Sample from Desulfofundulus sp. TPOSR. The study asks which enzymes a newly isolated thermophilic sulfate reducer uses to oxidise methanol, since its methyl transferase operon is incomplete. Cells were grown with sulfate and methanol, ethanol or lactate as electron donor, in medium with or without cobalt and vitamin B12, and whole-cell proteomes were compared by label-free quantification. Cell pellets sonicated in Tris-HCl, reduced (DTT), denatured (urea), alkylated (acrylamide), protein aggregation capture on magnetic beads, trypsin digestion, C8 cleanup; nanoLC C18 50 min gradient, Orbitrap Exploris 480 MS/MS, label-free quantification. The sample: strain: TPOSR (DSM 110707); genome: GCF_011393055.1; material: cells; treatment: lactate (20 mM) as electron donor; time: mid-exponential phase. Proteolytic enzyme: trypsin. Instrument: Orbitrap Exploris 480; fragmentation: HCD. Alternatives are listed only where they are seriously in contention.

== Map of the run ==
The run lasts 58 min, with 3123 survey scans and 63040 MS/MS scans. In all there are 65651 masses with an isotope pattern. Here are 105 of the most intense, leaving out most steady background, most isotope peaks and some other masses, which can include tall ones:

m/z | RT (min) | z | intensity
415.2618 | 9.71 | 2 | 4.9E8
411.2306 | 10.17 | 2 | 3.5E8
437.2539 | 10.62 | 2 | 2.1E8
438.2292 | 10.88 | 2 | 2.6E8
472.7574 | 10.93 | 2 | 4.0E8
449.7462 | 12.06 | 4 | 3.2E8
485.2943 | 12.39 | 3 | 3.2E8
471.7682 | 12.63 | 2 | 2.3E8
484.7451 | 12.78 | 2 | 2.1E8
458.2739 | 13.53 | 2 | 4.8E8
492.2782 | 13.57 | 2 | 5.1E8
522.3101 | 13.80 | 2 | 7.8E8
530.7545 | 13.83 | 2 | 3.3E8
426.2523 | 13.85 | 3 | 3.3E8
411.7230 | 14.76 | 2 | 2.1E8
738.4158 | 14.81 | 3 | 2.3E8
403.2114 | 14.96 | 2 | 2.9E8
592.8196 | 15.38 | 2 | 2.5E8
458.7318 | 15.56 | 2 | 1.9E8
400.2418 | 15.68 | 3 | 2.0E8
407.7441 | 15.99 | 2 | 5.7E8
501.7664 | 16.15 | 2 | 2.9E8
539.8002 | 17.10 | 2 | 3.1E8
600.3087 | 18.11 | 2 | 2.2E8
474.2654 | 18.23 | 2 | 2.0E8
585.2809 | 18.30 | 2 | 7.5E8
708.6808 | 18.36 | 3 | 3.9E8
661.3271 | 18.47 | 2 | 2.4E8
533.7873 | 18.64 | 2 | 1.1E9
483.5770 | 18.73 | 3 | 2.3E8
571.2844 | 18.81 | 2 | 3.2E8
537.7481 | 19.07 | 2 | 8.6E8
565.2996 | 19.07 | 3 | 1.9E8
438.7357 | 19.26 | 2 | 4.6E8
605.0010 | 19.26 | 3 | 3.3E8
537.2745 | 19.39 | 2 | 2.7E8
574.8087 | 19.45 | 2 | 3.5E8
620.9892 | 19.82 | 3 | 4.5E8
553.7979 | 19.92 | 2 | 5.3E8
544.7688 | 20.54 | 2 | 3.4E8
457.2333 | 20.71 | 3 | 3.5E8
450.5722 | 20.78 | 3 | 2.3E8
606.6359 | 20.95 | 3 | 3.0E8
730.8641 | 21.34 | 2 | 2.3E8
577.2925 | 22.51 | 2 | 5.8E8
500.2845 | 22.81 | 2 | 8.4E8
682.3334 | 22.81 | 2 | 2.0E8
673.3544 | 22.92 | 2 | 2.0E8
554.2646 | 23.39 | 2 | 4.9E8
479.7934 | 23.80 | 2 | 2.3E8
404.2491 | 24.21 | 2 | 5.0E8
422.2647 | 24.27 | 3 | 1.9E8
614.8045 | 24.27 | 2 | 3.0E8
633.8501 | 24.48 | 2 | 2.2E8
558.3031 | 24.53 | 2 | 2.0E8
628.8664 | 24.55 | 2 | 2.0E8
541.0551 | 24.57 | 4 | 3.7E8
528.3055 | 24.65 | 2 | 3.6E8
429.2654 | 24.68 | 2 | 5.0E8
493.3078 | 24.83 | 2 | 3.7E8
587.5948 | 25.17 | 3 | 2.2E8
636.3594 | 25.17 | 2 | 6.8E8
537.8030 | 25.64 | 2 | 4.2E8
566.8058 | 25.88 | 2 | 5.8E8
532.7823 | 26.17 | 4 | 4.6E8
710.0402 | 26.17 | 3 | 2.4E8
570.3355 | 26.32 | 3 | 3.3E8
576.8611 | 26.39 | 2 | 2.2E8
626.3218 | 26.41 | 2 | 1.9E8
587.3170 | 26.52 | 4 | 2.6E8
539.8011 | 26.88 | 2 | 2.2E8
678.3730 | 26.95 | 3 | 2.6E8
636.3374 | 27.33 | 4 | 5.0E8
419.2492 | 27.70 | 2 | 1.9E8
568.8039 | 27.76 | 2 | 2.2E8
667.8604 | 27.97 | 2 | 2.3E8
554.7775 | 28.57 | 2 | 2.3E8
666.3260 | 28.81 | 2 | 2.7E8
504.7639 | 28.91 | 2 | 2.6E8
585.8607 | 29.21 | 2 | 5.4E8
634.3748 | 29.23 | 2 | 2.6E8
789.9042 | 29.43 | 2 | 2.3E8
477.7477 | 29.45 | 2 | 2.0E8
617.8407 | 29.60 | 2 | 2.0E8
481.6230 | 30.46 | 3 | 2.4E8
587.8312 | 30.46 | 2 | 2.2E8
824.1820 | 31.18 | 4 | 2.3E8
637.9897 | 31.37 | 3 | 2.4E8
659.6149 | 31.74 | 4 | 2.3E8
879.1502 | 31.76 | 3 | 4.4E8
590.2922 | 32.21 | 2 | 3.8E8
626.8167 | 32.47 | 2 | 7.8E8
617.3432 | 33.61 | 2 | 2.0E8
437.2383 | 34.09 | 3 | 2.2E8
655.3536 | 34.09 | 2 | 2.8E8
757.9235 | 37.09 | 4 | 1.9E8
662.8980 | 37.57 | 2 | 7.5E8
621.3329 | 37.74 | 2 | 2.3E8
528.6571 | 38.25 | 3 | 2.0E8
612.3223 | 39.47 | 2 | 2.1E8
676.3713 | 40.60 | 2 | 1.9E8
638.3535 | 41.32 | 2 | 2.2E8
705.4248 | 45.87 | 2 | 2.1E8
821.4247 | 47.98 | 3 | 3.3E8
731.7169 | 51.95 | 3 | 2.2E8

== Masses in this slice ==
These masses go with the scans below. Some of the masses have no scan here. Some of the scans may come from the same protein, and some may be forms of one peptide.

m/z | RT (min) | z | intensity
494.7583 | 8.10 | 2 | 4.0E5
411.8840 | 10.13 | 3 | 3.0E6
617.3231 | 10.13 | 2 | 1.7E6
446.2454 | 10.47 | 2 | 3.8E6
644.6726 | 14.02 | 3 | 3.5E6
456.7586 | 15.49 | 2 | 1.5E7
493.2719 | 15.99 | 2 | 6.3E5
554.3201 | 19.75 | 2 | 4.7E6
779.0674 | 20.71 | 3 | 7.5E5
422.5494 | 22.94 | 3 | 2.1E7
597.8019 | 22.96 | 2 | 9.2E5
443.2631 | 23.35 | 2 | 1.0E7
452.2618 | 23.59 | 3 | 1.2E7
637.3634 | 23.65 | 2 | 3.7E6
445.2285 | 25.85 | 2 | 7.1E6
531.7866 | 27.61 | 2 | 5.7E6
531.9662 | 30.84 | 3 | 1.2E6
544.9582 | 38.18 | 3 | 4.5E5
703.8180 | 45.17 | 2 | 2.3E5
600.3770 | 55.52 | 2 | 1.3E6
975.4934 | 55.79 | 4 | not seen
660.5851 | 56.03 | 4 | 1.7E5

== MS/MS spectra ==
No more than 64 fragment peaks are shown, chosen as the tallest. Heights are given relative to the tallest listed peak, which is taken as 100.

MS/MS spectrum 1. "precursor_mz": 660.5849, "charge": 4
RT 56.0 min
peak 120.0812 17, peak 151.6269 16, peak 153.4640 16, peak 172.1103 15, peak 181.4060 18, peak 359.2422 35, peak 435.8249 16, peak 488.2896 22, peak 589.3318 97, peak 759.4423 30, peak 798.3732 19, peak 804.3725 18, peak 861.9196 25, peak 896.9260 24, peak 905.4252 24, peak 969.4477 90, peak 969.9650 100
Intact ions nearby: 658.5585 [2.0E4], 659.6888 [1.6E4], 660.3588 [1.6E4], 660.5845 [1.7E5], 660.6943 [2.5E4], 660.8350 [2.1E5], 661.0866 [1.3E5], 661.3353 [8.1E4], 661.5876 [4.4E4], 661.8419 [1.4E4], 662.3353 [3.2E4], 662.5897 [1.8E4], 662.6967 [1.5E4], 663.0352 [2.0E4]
Ions assigned: nothing assigned
What it could be: not identified

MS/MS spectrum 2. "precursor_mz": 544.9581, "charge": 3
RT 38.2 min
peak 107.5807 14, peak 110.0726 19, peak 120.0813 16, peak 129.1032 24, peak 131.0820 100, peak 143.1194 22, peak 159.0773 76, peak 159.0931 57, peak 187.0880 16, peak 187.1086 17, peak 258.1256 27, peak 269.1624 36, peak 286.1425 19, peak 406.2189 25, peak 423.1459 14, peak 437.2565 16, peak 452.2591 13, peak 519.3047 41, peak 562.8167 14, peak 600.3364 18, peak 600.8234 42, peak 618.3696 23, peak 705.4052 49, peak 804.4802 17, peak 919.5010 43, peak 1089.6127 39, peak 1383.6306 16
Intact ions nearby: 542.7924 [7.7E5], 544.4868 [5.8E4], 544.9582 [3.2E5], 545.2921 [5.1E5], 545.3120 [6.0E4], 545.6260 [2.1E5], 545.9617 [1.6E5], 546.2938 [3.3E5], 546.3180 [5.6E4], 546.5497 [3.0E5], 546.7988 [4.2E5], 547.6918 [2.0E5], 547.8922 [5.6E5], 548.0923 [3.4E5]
Ions assigned: y2 269.1624, y3 406.2189, y4 519.3047, y5 618.3696, y6 705.4052, y7 804.4802, y8 919.5010, y10 1089.6127, b2 159.0773, y11-H2O^2 600.3364, y11-NH3^2 600.8234, a2 131.0820, VS internal 187.1086, AW internal 258.1256, GLD internal 286.1425, immonium H 110.0726, immonium W 159.0931
What it could be:
1) SAAWQGLDVSVLHHL (prob. 99%)

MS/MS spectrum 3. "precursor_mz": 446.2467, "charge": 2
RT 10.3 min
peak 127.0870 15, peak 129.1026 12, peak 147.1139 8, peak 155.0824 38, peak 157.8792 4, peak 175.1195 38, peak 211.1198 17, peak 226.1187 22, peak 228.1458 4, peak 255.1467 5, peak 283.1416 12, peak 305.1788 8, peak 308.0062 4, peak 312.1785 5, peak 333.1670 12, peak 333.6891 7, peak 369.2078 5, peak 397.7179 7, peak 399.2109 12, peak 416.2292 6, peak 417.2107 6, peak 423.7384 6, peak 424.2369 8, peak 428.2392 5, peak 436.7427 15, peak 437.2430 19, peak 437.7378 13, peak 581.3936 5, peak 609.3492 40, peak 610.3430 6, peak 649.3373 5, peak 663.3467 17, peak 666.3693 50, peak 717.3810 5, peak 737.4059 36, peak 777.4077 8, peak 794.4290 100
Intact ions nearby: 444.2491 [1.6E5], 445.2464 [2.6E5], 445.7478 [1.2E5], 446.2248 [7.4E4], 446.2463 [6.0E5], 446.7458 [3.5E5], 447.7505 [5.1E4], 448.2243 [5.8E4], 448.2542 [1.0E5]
Ions assigned: y1 175.1195, y2 312.1785, y3 399.2109, y5 609.3492, y5^2 305.1788, y6 666.3693, y6^2 333.6891, y7 737.4059, y7^2 369.2078, y8 794.4290, y8^2 397.7179, b2 155.0824, b3 226.1187, b4 283.1416, y6-NH3 649.3373, y8-NH3 777.4077, a2 127.0870, a4 255.1467, p-H2O^2 437.2430
What it could be:
1) PGAGPLSHR (prob. 99%)

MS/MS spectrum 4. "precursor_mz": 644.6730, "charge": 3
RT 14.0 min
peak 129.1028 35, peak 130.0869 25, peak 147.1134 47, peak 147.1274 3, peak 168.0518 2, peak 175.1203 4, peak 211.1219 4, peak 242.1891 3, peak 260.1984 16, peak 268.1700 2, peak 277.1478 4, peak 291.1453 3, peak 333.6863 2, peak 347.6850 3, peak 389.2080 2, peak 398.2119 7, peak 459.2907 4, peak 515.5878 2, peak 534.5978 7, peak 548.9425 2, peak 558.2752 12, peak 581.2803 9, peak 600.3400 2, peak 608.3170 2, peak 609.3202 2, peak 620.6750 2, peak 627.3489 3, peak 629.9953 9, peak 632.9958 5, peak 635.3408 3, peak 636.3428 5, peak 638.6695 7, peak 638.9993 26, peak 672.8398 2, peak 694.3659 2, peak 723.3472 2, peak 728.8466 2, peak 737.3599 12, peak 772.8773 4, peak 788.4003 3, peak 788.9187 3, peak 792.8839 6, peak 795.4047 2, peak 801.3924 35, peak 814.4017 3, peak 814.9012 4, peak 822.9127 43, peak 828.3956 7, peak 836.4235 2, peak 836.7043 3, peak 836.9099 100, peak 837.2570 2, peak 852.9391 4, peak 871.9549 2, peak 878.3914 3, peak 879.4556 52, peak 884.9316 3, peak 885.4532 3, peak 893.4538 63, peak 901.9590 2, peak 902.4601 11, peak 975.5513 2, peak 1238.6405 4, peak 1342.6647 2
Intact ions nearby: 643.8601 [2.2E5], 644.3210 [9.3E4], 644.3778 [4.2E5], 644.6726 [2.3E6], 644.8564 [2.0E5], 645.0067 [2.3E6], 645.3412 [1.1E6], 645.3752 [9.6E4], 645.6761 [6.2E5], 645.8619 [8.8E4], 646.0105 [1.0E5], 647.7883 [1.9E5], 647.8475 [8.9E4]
Ions assigned: y1 147.1134, y2 260.1984, y5 459.2907, y11 1238.6405, y14^2 788.4003, y15^2 852.9391, b5 581.2803, b5^2 291.1453, b6 694.3659, b6^2 347.6850, b7 795.4047, b7^2 398.2119, b10^2 608.3170, b11^2 672.8398, b12^2 737.3599, b13^2 772.8773, b14^2 801.3924, b15^2 836.9099, b16^2 893.4538, y1-H2O 129.1028, y1-NH3 130.0869, y2-H2O 242.1891, b2-NH3 211.1219, b7-H2O^2 389.2080, b12-NH3^2 728.8466, b14-NH3^2 792.8839, b15-NH3^2 828.3956, b16-NH3^2 884.9316, p-H2O^3 638.6695, p-NH3^3 638.9993
What it could be:
1) ARESHLTYTREEAGALK (prob. 99%)

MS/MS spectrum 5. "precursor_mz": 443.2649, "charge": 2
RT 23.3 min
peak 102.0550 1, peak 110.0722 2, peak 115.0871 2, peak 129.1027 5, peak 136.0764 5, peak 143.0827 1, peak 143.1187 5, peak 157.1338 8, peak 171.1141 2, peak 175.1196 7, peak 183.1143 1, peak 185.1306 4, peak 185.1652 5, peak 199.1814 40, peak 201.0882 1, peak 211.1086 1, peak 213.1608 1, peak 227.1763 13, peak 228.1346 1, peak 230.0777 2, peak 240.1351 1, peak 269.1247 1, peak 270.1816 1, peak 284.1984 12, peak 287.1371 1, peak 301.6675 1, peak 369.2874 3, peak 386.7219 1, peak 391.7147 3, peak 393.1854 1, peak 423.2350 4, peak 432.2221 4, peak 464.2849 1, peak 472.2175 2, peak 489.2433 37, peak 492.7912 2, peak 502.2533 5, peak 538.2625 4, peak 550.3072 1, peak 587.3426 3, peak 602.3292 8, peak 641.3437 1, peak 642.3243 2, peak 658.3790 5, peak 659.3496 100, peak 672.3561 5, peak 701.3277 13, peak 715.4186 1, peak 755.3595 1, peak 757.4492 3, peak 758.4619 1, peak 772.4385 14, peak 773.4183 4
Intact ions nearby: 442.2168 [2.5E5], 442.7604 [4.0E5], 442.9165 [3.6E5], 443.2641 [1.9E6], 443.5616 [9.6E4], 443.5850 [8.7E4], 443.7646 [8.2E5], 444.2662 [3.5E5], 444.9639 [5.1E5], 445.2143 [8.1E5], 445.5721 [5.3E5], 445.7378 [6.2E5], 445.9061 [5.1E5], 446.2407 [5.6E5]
Ions assigned: y1 175.1196, y4 432.2221, y5 489.2433, y6 602.3292, y6^2 301.6675, y7 659.3496, y8 772.4385, y8^2 386.7219, b2 227.1763, b3 284.1984, y2-NH3 287.1371, y5-NH3 472.2175, y7-H2O 641.3437, y7-NH3 642.3243, a2 199.1814, LG-CO internal 143.1187, LG internal 171.1141, AE internal 201.0882, GIG internal 228.1346, immonium E 102.0550
What it could be:
1) LLGIGGAER (prob. 95%)

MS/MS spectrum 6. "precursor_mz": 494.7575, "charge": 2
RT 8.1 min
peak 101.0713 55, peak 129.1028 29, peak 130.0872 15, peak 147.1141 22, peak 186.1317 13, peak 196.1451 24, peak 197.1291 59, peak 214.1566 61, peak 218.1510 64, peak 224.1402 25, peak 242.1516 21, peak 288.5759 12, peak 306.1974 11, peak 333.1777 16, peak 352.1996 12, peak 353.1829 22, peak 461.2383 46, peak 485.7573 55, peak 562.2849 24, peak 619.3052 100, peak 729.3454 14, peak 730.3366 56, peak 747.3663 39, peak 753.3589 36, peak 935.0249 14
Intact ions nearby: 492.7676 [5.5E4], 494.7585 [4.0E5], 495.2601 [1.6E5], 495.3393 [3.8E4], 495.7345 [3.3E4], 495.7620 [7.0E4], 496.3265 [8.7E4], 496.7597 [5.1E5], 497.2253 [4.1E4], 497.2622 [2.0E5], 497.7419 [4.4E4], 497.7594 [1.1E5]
Ions assigned: y1 147.1141, y2 218.1510, y3 333.1777, y5 461.2383, y6 562.2849, y7 619.3052, y8 747.3663, b2 242.1516, y1-H2O 129.1028, y1-NH3 130.0872, y8-NH3 730.3366, b2-H2O 224.1402, b3-H2O 352.1996, b3-NH3 353.1829, b8-H2O 753.3589, a1 101.0713, a2 214.1566, p-H2O^2 485.7573
What it could be:
1) QLQGTGADAK (prob. 99%)

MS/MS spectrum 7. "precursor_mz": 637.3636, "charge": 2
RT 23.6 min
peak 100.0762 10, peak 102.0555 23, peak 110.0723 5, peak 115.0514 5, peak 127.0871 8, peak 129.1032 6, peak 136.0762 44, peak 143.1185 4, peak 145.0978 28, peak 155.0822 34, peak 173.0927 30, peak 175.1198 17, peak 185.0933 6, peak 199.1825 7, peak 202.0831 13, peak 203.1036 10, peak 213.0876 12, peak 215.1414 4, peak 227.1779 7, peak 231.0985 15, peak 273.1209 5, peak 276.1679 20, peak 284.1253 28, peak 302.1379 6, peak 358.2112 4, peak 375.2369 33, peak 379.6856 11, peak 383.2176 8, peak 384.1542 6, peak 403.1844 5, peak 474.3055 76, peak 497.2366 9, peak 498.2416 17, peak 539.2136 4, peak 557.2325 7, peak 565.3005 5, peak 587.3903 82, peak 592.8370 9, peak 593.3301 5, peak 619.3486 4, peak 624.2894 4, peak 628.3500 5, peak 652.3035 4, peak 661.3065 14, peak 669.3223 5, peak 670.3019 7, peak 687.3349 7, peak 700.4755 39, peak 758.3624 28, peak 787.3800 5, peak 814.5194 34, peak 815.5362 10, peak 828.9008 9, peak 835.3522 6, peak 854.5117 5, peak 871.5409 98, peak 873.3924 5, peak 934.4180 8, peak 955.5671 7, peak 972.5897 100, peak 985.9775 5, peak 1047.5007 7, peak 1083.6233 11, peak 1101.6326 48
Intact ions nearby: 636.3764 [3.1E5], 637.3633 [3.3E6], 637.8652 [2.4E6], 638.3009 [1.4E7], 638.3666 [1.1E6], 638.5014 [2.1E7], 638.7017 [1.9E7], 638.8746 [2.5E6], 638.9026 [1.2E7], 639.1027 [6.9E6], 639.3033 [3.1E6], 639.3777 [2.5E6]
Ions assigned: y1 175.1198, y2 276.1679, y3 375.2369, y4 474.3055, y5 587.3903, y6 700.4755, y7 814.5194, y8 871.5409, y9 972.5897, y10 1101.6326, b2 173.0927, b3 302.1379, b4 403.1844, b7 687.3349, y3-NH3 358.2112, y8-NH3 854.5117, y9-NH3 955.5671, y10-H2O 1083.6233, y11-H2O^2 592.8370, y11-NH3^2 593.3301, b2-H2O 155.0822, b3-H2O 284.1253, b7-H2O 669.3223, b7-NH3 670.3019, a2 145.0978, LI-CO internal 199.1825, TE-CO internal 203.1036, TE-H2O internal 213.0876, LI internal 227.1779, TE internal 231.0985, TGN internal 273.1209, immonium E 102.0555
What it could be:
1) ATETGNLIVVTR (prob. 99%)
Apparently also in the isolation window: SNLGLTHHMFGRDHAGVGTYYDPYDAHR/5 at m/z 638.30, with b2 202.0831, y3 383.2176, y4 498.2416, y5 661.3065, y6 758.3624, y7 873.3924

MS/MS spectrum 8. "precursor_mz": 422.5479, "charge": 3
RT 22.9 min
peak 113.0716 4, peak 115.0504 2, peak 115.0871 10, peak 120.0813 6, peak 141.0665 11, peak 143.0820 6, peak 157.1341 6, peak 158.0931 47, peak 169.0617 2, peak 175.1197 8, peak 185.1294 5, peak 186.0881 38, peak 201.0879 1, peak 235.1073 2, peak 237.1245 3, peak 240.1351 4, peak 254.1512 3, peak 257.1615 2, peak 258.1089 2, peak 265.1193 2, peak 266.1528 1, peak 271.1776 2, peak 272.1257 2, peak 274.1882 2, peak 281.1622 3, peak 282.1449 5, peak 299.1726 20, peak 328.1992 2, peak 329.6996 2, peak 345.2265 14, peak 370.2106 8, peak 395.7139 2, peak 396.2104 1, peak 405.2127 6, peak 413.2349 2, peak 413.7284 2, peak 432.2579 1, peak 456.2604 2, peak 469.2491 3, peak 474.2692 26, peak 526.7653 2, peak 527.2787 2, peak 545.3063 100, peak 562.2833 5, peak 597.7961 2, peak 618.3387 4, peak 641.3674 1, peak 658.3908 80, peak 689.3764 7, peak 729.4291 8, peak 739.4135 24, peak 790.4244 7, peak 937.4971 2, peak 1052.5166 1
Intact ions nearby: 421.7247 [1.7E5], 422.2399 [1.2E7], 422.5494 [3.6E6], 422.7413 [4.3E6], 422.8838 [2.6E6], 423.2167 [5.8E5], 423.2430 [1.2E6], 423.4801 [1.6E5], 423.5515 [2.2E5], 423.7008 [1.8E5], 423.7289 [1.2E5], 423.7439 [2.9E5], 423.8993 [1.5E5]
Ions assigned: y3 432.2579, y4 618.3387, y5 689.3764, y6 790.4244, y6^2 395.7139, y7 937.4971, y7^2 469.2491, y8 1052.5166, y8^2 526.7653, y9^2 562.2833, y10^2 597.7961, b2 143.0820, a2 115.0871, immonium F 120.0813
What it could be:
1) AAADFTAWREK (prob. 90%)

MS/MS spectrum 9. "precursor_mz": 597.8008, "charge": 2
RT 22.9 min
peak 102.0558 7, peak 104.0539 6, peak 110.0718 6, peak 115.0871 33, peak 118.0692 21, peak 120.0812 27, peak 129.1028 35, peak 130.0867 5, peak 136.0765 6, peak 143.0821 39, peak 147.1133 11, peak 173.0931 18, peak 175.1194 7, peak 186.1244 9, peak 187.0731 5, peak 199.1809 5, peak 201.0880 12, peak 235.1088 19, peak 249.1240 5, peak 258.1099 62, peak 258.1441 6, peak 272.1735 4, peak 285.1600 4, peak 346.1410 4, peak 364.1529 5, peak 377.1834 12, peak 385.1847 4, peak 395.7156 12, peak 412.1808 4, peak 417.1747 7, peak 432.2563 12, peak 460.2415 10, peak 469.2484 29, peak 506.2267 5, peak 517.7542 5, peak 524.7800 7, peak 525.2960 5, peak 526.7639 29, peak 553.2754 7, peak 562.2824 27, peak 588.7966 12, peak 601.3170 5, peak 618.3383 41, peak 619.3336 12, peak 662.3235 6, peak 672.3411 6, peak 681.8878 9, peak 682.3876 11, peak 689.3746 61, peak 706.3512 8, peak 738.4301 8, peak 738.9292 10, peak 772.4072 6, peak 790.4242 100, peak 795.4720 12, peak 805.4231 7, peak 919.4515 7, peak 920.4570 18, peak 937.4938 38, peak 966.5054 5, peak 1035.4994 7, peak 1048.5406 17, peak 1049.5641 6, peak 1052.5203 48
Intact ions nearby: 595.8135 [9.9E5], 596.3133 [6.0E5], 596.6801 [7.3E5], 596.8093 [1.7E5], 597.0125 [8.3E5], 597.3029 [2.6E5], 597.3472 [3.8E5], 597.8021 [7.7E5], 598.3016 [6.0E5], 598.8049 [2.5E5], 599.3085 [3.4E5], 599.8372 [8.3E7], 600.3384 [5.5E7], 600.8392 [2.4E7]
Compared with scan 8, this peptide measures about 71.03 Da lighter. The two peak together, so the shorter may have broken off the longer in the ion source. Recurring here: scan 8's y5, y6, y6^2, y7, y7^2, y8, y8^2 and y9^2.
Ions assigned: y1 147.1133, y3 432.2563, y4 618.3383, y5 689.3746, y6 790.4242, y6^2 395.7156, y7 937.4938, y7^2 469.2484, y8 1052.5203, y8^2 526.7639, y9^2 562.2824, b2 143.0821, b3 258.1099, b5 506.2267, b8 919.4515, y1-H2O 129.1028, y1-NH3 130.0867, y2-H2O 258.1441, y4-NH3 601.3170, y6-H2O 772.4072, y7-H2O^2 460.2415, y8-NH3 1035.4994, y8-H2O^2 517.7542, y9-H2O^2 553.2754, a2 115.0871, p-H2O^2 588.7966, TA internal 173.0931, AD internal 187.0731, FT internal 249.1240, DFT-H2O internal 346.1410, DFT internal 364.1529, immonium E 102.0558, immonium F 120.0812
What it could be:
1) AADFTAWREK (prob. 99%)

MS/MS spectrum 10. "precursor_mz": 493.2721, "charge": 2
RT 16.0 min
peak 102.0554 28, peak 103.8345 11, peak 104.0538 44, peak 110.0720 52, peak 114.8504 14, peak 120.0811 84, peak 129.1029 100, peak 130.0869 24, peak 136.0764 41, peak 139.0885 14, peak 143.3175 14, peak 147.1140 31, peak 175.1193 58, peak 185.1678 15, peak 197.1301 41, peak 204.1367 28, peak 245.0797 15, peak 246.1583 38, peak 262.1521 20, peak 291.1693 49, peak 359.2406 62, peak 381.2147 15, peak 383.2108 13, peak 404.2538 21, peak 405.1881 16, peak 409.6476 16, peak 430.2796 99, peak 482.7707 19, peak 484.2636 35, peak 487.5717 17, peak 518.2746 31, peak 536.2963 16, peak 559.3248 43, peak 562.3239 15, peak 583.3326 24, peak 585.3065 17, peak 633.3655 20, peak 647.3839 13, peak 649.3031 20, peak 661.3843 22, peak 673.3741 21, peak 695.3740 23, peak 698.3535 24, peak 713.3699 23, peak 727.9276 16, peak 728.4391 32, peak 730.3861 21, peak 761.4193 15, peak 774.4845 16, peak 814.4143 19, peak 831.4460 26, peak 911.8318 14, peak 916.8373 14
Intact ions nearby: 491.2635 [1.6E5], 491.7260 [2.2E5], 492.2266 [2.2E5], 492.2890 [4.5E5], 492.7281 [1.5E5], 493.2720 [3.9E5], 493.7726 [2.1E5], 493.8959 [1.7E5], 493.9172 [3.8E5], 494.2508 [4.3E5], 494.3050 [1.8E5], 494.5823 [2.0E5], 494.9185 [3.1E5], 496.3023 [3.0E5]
Ions assigned: y1 147.1140, y2 204.1367, y3 291.1693, y4 404.2538, y6 647.3839, y7 761.4193, y7^2 381.2147, b6 695.3740, y1-H2O 129.1029, y1-NH3 130.0869, a2 197.1301, p-H2O^2 484.2636
What it could be:
1) [Gln->pyro-Glu]-QLNDKISGK (prob. 99%)
Apparently also in the isolation window: M[Oxidation]KELMTGNEAIAR/3 at m/z 493.92, with y1 175.1193, y2 246.1583, y3 359.2406, y4 430.2796, y5 559.3248, y7 730.3861

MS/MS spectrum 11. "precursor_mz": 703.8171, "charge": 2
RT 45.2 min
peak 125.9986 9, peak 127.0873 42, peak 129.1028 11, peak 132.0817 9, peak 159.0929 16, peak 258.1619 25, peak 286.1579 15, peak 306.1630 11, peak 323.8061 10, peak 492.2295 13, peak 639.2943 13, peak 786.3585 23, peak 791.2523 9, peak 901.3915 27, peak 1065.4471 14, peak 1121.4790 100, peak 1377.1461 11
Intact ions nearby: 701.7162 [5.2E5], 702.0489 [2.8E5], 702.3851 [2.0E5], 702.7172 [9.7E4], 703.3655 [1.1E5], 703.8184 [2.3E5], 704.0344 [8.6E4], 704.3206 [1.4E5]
Ions assigned: y2 306.1630, y4 492.2295, y5 639.2943, y6 786.3585, y7 901.3915, y9 1121.4790, b2 286.1579, a2 258.1619, immonium W 159.0929
What it could be:
1) VWGYDFFGEMR (prob. 99%)

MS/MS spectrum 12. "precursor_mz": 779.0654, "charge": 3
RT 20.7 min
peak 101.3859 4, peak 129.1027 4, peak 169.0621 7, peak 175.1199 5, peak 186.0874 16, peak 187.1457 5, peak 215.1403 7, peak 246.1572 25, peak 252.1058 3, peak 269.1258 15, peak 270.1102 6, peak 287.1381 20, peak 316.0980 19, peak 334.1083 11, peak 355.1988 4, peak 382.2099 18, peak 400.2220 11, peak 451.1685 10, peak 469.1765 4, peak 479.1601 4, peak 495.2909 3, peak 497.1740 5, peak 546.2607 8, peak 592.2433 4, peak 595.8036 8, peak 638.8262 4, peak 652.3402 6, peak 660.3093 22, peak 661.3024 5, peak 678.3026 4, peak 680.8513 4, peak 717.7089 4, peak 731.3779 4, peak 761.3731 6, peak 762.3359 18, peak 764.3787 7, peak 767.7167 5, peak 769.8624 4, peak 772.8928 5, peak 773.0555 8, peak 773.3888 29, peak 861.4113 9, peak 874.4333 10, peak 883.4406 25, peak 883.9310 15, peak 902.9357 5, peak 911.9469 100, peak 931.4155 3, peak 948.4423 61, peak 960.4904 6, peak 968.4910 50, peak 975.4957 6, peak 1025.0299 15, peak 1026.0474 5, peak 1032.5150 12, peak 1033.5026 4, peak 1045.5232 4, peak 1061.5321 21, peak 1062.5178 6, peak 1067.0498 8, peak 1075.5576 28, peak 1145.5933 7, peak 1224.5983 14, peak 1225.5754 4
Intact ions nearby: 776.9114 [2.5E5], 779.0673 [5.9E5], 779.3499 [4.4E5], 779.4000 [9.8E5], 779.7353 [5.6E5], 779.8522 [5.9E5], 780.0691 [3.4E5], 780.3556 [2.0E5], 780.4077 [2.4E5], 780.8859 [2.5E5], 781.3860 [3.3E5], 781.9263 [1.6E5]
Ions assigned: y1 175.1199, y2 246.1572, y5 546.2607, y6 660.3093, y7 773.3888, y8 874.4333, y9 975.4957, y10 1032.5150, y11 1145.5933, y16^2 883.4406, y17^2 911.9469, y18^2 968.4910, y19^2 1025.0299, b2 186.0874, b3 287.1381, b4 400.2220, b10 1075.5576, b11^2 595.8036, b12^2 652.3402, b13^2 680.8513, b14^2 731.3779, b20^2 1045.5232, y17-H2O^2 902.9357, y20-NH3^2 1067.0498, b2-NH3 169.0621, b3-H2O 269.1258, b3-NH3 270.1102, b4-H2O 382.2099, b5-H2O 495.2909, b15-H2O^2 772.8928, p-H2O^3 773.0555, TL-CO internal 187.1457, TL internal 215.1403
What it could be:
1) GQTLIGPHRDDLGTTINGQDAR (prob. 99%)
Apparently also in the isolation window: EGM[Oxidation]YISVNAEDASR/2 at m/z 779.35, with b3 334.1083, b4 497.1740, y7 762.3359, y8 861.4113, y9 948.4423, y10 1061.5321, y11 1224.5983

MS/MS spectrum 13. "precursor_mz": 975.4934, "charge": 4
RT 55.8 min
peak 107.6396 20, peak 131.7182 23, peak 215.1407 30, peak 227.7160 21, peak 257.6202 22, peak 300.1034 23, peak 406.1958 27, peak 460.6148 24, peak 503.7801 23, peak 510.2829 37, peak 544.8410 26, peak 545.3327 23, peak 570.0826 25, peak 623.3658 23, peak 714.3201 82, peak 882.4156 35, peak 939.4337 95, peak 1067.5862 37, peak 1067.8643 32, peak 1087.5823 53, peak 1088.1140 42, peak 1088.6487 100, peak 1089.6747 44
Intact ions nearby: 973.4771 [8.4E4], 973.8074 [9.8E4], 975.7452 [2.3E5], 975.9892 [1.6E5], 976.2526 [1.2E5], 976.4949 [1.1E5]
Ions assigned: y4 510.2829, y5 623.3658, y10 1088.6487, y10^2 544.8410, b6 714.3201, b7^2 406.1958, b8 882.4156, b9 939.4337, TL internal 215.1407
What it could be:
1) RQEEGNPAGPGPYDYVMMTLVNLYDPGLVVLPTHR (prob. 60%)
2) something else (prob. 40%)

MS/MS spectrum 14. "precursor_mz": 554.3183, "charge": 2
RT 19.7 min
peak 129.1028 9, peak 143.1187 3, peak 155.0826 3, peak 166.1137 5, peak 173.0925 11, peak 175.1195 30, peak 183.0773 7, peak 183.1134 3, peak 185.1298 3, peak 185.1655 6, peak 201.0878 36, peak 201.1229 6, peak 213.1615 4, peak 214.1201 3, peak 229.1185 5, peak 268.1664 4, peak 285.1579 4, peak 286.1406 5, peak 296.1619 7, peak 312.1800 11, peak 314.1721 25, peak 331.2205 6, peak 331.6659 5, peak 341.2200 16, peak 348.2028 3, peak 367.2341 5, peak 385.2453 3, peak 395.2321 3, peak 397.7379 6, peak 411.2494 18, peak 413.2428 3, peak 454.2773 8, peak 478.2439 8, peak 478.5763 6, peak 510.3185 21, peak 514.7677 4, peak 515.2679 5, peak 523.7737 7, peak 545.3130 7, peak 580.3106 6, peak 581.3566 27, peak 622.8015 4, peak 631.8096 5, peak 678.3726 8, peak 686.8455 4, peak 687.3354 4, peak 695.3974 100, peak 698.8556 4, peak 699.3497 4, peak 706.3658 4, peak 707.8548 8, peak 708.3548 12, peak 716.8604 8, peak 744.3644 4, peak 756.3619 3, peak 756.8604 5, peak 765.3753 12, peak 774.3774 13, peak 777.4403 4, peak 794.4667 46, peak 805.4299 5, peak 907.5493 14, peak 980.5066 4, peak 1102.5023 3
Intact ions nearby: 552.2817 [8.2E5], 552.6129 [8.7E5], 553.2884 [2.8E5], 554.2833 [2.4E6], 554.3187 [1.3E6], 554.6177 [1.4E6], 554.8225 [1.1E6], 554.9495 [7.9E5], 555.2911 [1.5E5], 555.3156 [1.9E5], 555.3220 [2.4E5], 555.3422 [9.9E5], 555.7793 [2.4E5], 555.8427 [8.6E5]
Ions assigned: y1 175.1195, y2 312.1800, y3 411.2494, y4 510.3185, y5 581.3566, y6 695.3974, y6^2 348.2028, y7 794.4667, y7^2 397.7379, y8 907.5493, y8^2 454.2773, b2 201.0878, b3 314.1721, b4 413.2428, y6-NH3 678.3726, y7-NH3 777.4403, b2-H2O 183.0773, b3-H2O 296.1619, b4-H2O 395.2321, b6-H2O 580.3106, a2 173.0925, a4 385.2453, p-H2O^2 545.3130, AL internal 185.1298, LV-CO internal 185.1655, LV internal 213.1615, VN internal 214.1201, VNA internal 285.1579
What it could be:
1) EALVNAVVHR (prob. 99%)

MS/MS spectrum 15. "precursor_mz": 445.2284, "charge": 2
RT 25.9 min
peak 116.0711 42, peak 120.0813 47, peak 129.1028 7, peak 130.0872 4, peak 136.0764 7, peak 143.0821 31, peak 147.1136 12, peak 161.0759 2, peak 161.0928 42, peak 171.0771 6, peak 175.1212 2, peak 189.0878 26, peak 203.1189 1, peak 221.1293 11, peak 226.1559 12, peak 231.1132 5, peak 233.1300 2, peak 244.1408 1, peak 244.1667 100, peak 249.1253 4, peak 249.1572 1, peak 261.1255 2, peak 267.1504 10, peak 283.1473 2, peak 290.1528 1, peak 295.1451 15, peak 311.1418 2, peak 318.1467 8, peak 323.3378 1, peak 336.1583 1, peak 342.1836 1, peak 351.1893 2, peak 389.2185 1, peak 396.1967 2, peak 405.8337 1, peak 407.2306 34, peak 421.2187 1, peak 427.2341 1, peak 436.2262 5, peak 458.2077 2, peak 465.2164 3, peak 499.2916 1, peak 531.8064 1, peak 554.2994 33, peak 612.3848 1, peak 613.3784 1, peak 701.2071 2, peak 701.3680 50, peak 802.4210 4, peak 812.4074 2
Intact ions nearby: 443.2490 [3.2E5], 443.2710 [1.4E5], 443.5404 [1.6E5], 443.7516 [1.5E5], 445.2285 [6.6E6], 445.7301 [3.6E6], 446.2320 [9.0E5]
Ions assigned: y1 147.1136, y2 244.1667, y3 407.2306, y4 554.2994, y5 701.3680, y5^2 351.1893, y6 802.4210, b2 189.0878, b3 336.1583, y1-H2O 129.1028, y1-NH3 130.0872, y2-H2O 226.1559, y3-H2O 389.2185, b2-H2O 171.0771, b3-H2O 318.1467, b4-H2O 465.2164, a2 161.0928, p-H2O^2 436.2262, TF-CO internal 221.1293, TF-H2O internal 231.1132, YP-CO internal 233.1300, TF internal 249.1253, YP internal 261.1255, FF-CO internal 267.1504, FY-CO internal 283.1473, FF internal 295.1451, FY internal 311.1418, TFF internal 396.1967, FFY internal 458.2077, immonium F 120.0813, immonium Y 136.0764
What it could be:
1) STFFYPK (prob. 99%)

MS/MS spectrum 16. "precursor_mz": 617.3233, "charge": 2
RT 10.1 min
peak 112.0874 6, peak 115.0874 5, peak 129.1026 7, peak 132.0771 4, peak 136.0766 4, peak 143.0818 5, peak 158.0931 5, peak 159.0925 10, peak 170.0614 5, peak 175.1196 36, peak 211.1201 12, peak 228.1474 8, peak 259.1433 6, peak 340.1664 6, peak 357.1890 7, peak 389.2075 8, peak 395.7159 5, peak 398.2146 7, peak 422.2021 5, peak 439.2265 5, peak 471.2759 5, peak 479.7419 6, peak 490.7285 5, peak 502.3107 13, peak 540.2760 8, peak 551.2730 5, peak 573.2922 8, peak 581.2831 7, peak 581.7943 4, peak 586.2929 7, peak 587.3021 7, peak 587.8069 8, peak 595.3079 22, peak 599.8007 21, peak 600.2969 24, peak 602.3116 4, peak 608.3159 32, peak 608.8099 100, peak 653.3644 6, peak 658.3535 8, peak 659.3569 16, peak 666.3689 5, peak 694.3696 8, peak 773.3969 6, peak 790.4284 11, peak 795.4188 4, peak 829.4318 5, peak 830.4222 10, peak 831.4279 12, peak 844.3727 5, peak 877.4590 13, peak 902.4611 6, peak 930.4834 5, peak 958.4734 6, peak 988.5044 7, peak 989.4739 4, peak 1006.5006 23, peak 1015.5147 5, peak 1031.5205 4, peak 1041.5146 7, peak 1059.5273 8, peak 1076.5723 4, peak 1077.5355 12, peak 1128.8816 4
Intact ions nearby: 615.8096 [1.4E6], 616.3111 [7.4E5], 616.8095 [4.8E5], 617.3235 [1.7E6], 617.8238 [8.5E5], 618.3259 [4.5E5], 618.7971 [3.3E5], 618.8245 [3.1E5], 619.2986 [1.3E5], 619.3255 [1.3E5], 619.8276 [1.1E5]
Against scan 4, the neutral mass is about 698.37 Da lighter. Shared peaks include that scan's b5, b6, b7 and b7^2. Moved by the same mass: scan 4's y11 to 540.2760 (y4 here).
Ions assigned: y1 175.1196, y3 439.2265, y4 540.2760, y5 653.3644, y6 790.4284, y6^2 395.7159, y7 877.4590, y8 1006.5006, y9^2 581.7943, b2 228.1474, b3 357.1890, b5 581.2831, b6 694.3696, b7 795.4188, b7^2 398.2146, b8 958.4734, b8^2 479.7419, b9 1059.5273, y1-NH3 158.0931, y2-NH3 259.1433, y3-NH3 422.2021, y6-NH3 773.3969, y8-H2O 988.5044, y8-NH3 989.4739, y9-NH3^2 573.2922, b2-NH3 211.1201, b3-NH3 340.1664, b7-H2O^2 389.2075, b9-H2O 1041.5146, a6 666.3689, a8 930.4834, p-H2O^2 608.3159, p-NH3^2 608.8099, immonium R-NH3 112.0874, immonium Y 136.0766
What it could be:
1) ARESHLTYTR (prob. 99%)

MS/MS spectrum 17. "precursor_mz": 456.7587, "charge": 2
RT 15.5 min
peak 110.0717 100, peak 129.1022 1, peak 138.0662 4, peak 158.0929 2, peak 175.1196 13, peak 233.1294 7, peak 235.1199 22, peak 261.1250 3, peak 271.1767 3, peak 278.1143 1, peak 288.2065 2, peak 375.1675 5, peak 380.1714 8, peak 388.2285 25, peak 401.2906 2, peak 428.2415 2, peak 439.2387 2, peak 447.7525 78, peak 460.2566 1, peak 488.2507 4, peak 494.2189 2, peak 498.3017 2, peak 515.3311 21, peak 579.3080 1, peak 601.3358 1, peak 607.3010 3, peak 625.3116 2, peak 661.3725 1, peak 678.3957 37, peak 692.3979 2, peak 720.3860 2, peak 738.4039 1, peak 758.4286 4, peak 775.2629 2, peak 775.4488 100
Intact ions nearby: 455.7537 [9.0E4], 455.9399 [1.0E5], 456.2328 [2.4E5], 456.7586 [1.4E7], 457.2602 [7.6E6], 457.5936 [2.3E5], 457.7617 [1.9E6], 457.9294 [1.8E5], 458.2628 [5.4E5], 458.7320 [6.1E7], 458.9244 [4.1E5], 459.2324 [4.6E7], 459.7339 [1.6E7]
Ions assigned: y1 175.1196, y2 288.2065, y3 401.2906, y4 515.3311, y5 678.3957, y6 775.4488, y6^2 388.2285, b2 235.1199, b5 625.3116, y1-NH3 158.0929, y2-NH3 271.1767, y4-NH3 498.3017, y5-NH3 661.3725, y6-NH3 758.4286, b3-H2O 380.1714, b4-H2O 494.2189, b5-H2O 607.3010, b6-H2O 720.3860, p-H2O^2 447.7525, PY-CO internal 233.1294, PY internal 261.1250, YN internal 278.1143, PYN internal 375.1675, PYNI internal 488.2507, PYNII internal 601.3358, immonium H 110.0717
What it could be:
1) HPYNIIR (prob. 99%)

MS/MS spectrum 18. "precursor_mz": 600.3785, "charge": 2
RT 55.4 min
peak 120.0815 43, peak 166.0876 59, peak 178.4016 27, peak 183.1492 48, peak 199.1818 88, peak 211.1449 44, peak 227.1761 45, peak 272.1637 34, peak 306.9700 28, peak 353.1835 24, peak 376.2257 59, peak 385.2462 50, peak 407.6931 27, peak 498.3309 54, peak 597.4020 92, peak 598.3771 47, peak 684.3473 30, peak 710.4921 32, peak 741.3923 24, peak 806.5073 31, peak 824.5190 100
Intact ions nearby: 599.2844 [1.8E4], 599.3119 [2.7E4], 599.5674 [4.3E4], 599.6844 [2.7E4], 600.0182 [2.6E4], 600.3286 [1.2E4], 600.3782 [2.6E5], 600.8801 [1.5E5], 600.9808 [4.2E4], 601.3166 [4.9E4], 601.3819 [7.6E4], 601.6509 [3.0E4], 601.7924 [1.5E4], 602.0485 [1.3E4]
Ions assigned: y1 166.0876, y3 376.2257, b2 227.1761, b4 385.2462, b5 498.3309, b6 597.4020, b7 710.4921, b8 824.5190, b8-H2O 806.5073, a2 199.1818, PL-CO internal 183.1492, PL internal 211.1449, ITG internal 272.1637, immonium F 120.0815
What it could be:
1) LITGLVINPLF (prob. 99%)

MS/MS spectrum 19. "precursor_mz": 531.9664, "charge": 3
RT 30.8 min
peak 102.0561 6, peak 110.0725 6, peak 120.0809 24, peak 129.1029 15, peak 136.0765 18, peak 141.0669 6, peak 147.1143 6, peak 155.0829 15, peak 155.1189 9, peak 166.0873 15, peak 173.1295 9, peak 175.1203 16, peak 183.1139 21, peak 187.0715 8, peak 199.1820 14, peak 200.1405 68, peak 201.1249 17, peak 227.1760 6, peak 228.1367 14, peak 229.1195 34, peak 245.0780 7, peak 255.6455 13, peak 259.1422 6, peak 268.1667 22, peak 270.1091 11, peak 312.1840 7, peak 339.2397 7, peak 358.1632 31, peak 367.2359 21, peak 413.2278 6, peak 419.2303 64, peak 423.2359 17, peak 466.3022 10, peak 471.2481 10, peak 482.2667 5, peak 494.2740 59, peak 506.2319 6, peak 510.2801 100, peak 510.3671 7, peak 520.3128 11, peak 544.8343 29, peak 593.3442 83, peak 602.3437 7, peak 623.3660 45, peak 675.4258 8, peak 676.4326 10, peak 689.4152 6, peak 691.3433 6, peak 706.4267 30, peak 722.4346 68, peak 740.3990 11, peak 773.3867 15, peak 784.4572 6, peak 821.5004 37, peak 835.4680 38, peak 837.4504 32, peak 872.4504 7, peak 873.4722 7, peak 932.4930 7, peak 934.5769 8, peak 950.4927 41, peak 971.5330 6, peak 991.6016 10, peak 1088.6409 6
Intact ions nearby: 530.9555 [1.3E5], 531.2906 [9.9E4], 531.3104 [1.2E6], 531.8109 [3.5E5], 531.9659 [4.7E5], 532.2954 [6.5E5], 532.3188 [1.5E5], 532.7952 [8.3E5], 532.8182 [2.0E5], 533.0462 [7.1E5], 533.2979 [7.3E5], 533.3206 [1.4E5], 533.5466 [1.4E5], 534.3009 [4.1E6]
Ions assigned: y1 175.1203, y2 312.1840, y3 413.2278, y4 510.2801, y4^2 255.6455, y5 623.3660, y6 722.4346, y7 821.5004, y8 934.5769, y9 991.6016, y10 1088.6409, y10^2 544.8343, y11^2 602.3437, b2 228.1367, b4 506.2319, b7 773.3867, b8 872.4504, b9 971.5330, y11-H2O^2 593.3442, a2 200.1405, PG internal 155.0829, PGL internal 268.1667, DPG internal 270.1091, PGLV internal 367.2359, PGLVV internal 466.3022, immonium H 110.0725, immonium Y 136.0765
What it could be:
1) NLYDPGLVVLPTHR (prob. 99%)

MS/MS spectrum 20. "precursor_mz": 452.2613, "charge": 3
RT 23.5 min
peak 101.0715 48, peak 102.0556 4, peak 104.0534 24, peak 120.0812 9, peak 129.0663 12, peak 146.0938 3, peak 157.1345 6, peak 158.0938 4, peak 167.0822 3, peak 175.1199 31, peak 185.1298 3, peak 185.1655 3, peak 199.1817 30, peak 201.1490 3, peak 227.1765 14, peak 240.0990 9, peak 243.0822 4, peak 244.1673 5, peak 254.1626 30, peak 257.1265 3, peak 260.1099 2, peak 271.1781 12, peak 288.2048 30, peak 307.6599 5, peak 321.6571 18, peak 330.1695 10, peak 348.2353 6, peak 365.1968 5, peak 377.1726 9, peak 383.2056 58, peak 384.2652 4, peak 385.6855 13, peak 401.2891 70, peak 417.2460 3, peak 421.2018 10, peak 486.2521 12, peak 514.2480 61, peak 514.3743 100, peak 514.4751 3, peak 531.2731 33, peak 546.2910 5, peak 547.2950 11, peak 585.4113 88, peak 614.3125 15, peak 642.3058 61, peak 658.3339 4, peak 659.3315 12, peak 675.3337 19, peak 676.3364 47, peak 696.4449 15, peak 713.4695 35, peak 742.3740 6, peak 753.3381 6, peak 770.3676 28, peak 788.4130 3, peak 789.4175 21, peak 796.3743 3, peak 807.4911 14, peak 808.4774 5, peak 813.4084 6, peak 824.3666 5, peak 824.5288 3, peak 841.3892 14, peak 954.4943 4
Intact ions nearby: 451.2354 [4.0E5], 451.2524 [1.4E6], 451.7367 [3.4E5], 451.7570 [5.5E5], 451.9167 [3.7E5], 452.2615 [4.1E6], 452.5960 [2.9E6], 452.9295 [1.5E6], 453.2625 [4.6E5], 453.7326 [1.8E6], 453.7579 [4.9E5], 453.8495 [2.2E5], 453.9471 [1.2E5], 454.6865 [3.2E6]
Ions assigned: y1 175.1199, y2 288.2048, y3 401.2891, y3^2 201.1490, y4 514.3743, b7 954.4943, y1-NH3 158.0938, y2-NH3 271.1781, y3-NH3 384.2652, EPR-H2O internal 365.1968, EPR internal 383.2056, immonium E 102.0556, immonium M 104.0534
What it could be:
1) [Acetyl]-MVEPRWLILR (prob. 35%)
2) something else (prob. 65%)

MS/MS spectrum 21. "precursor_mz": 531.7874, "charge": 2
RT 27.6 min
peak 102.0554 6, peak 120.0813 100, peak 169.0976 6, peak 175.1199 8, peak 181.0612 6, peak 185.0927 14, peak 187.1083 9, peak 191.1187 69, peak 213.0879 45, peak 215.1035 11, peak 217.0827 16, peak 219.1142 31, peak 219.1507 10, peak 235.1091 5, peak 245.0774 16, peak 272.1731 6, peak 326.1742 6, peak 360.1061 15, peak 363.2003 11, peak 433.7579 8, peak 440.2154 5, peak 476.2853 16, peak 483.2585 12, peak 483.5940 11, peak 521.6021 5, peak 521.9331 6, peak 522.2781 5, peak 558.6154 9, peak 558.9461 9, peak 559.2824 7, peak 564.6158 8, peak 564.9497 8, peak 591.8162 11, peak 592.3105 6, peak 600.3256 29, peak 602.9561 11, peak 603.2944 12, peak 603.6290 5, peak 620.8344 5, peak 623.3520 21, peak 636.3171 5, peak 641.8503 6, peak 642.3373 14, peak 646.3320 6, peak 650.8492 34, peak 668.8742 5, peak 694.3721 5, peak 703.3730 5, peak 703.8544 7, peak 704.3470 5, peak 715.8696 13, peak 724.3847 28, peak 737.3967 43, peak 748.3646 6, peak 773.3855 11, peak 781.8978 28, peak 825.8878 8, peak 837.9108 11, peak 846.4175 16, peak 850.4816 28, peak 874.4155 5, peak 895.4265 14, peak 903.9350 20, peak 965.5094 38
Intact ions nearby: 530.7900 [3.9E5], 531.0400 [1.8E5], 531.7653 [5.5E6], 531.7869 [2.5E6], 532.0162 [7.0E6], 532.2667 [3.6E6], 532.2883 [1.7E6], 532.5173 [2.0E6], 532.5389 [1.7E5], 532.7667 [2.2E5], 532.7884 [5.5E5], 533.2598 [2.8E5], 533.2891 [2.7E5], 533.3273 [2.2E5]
Ions assigned: y1 175.1199, y3 363.2003, y4 476.2853, y5 623.3520, y6 737.3967, y7 850.4816, y8 965.5094, y8^2 483.2585, b2 213.0879, b3 326.1742, b4 440.2154, a2 185.0927, immonium F 120.0813
What it could be:
1) PDINFISTR (prob. 99%)

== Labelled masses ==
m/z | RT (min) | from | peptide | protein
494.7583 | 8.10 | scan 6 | QLQGTGADAK | RNA 2',3'-cyclic phosphodiesterase (A0A1M6A5I0)
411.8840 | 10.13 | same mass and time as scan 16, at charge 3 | ARESHLTYTR | Uncharacterized conserved protein, DUF1015 family (A0A1M6IWM8)
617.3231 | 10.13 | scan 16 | ARESHLTYTR | Uncharacterized conserved protein, DUF1015 family (A0A1M6IWM8)
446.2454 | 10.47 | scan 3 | PGAGPLSHR | Uncharacterized conserved protein, DUF1015 family (A0A1M6IWM8)
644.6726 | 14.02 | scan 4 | ARESHLTYTREEAGALK | Uncharacterized conserved protein, DUF1015 family (A0A1M6IWM8)
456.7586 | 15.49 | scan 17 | HPYNIIR | Uncharacterized conserved protein, DUF1015 family (A0A1M6IWM8)
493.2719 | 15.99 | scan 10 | [Gln->pyro-Glu]-QLNDKISGK | Prevent-host-death family protein (A0A1M6CT38)
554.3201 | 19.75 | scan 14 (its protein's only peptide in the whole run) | EALVNAVVHR | Histidine kinase (A0A6N7IR11) (rests on one peptide)
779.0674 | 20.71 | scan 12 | GQTLIGPHRDDLGTTINGQDAR | recF
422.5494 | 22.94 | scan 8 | AAADFTAWREK | Uncharacterized conserved protein, DUF1015 family (A0A1M6IWM8)
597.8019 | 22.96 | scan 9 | AADFTAWREK | Uncharacterized conserved protein, DUF1015 family (A0A1M6IWM8)
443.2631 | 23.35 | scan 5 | LLGIGGAER | Uncharacterized conserved protein, DUF1015 family (A0A1M6IWM8)
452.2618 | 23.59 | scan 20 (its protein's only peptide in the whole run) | [Acetyl]-MVEPRWLILR (only a guess) | Uncharacterized protein (A0A6N7ITU2), if the peptide is right (rests on one peptide)
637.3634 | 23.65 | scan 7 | ATETGNLIVVTR | Prevent-host-death family protein (A0A1M6CT38)
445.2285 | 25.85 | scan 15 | STFFYPK | Uncharacterized conserved protein, DUF1015 family (A0A1M6IWM8)
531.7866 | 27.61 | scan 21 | PDINFISTR | Prevent-host-death family protein (A0A1M6CT38)
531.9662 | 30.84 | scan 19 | NLYDPGLVVLPTHR | Uncharacterized conserved protein, DUF1015 family (A0A1M6IWM8)
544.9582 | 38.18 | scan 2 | SAAWQGLDVSVLHHL | Uncharacterized conserved protein, DUF1015 family (A0A1M6IWM8)
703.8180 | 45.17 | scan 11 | VWGYDFFGEMR | a variant or close relative of Stage 0 sporulation protein A homolog (A0A6N7INK1)
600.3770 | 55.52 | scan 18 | LITGLVINPLF | Uncharacterized conserved protein, DUF1015 family (A0A1M6IWM8)
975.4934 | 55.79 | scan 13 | RQEEGNPAGPGPYDYVMMTLVNLYDPGLVVLPTHR (uncertain) | Uncharacterized conserved protein, DUF1015 family (A0A1M6IWM8), if the peptide is right
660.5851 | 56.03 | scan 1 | not assigned | -

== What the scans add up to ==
- Scans 2, 3, 4, 5, 8, 9, 15, 16, 17, 18 and 19: 11 peptides of Uncharacterized conserved protein, DUF1015 family (SAMN02745219_02445, A0A1M6IWM8, Desulfofundulus thermosubterraneus). These scans cover residues 42-48, 68-78, 249-262, 316-324, 356-370, 375-400 and 435-452 of its 452 residues. Scan 13 may belong here too.
- Scans 7, 10 and 21: 3 peptides of Prevent-host-death family protein (SAMN02745219_00748, A0A1M6CT38, Desulfofundulus thermosubterraneus). These scans cover residues 2-10, 22-33 and 83-91 of its 114 residues.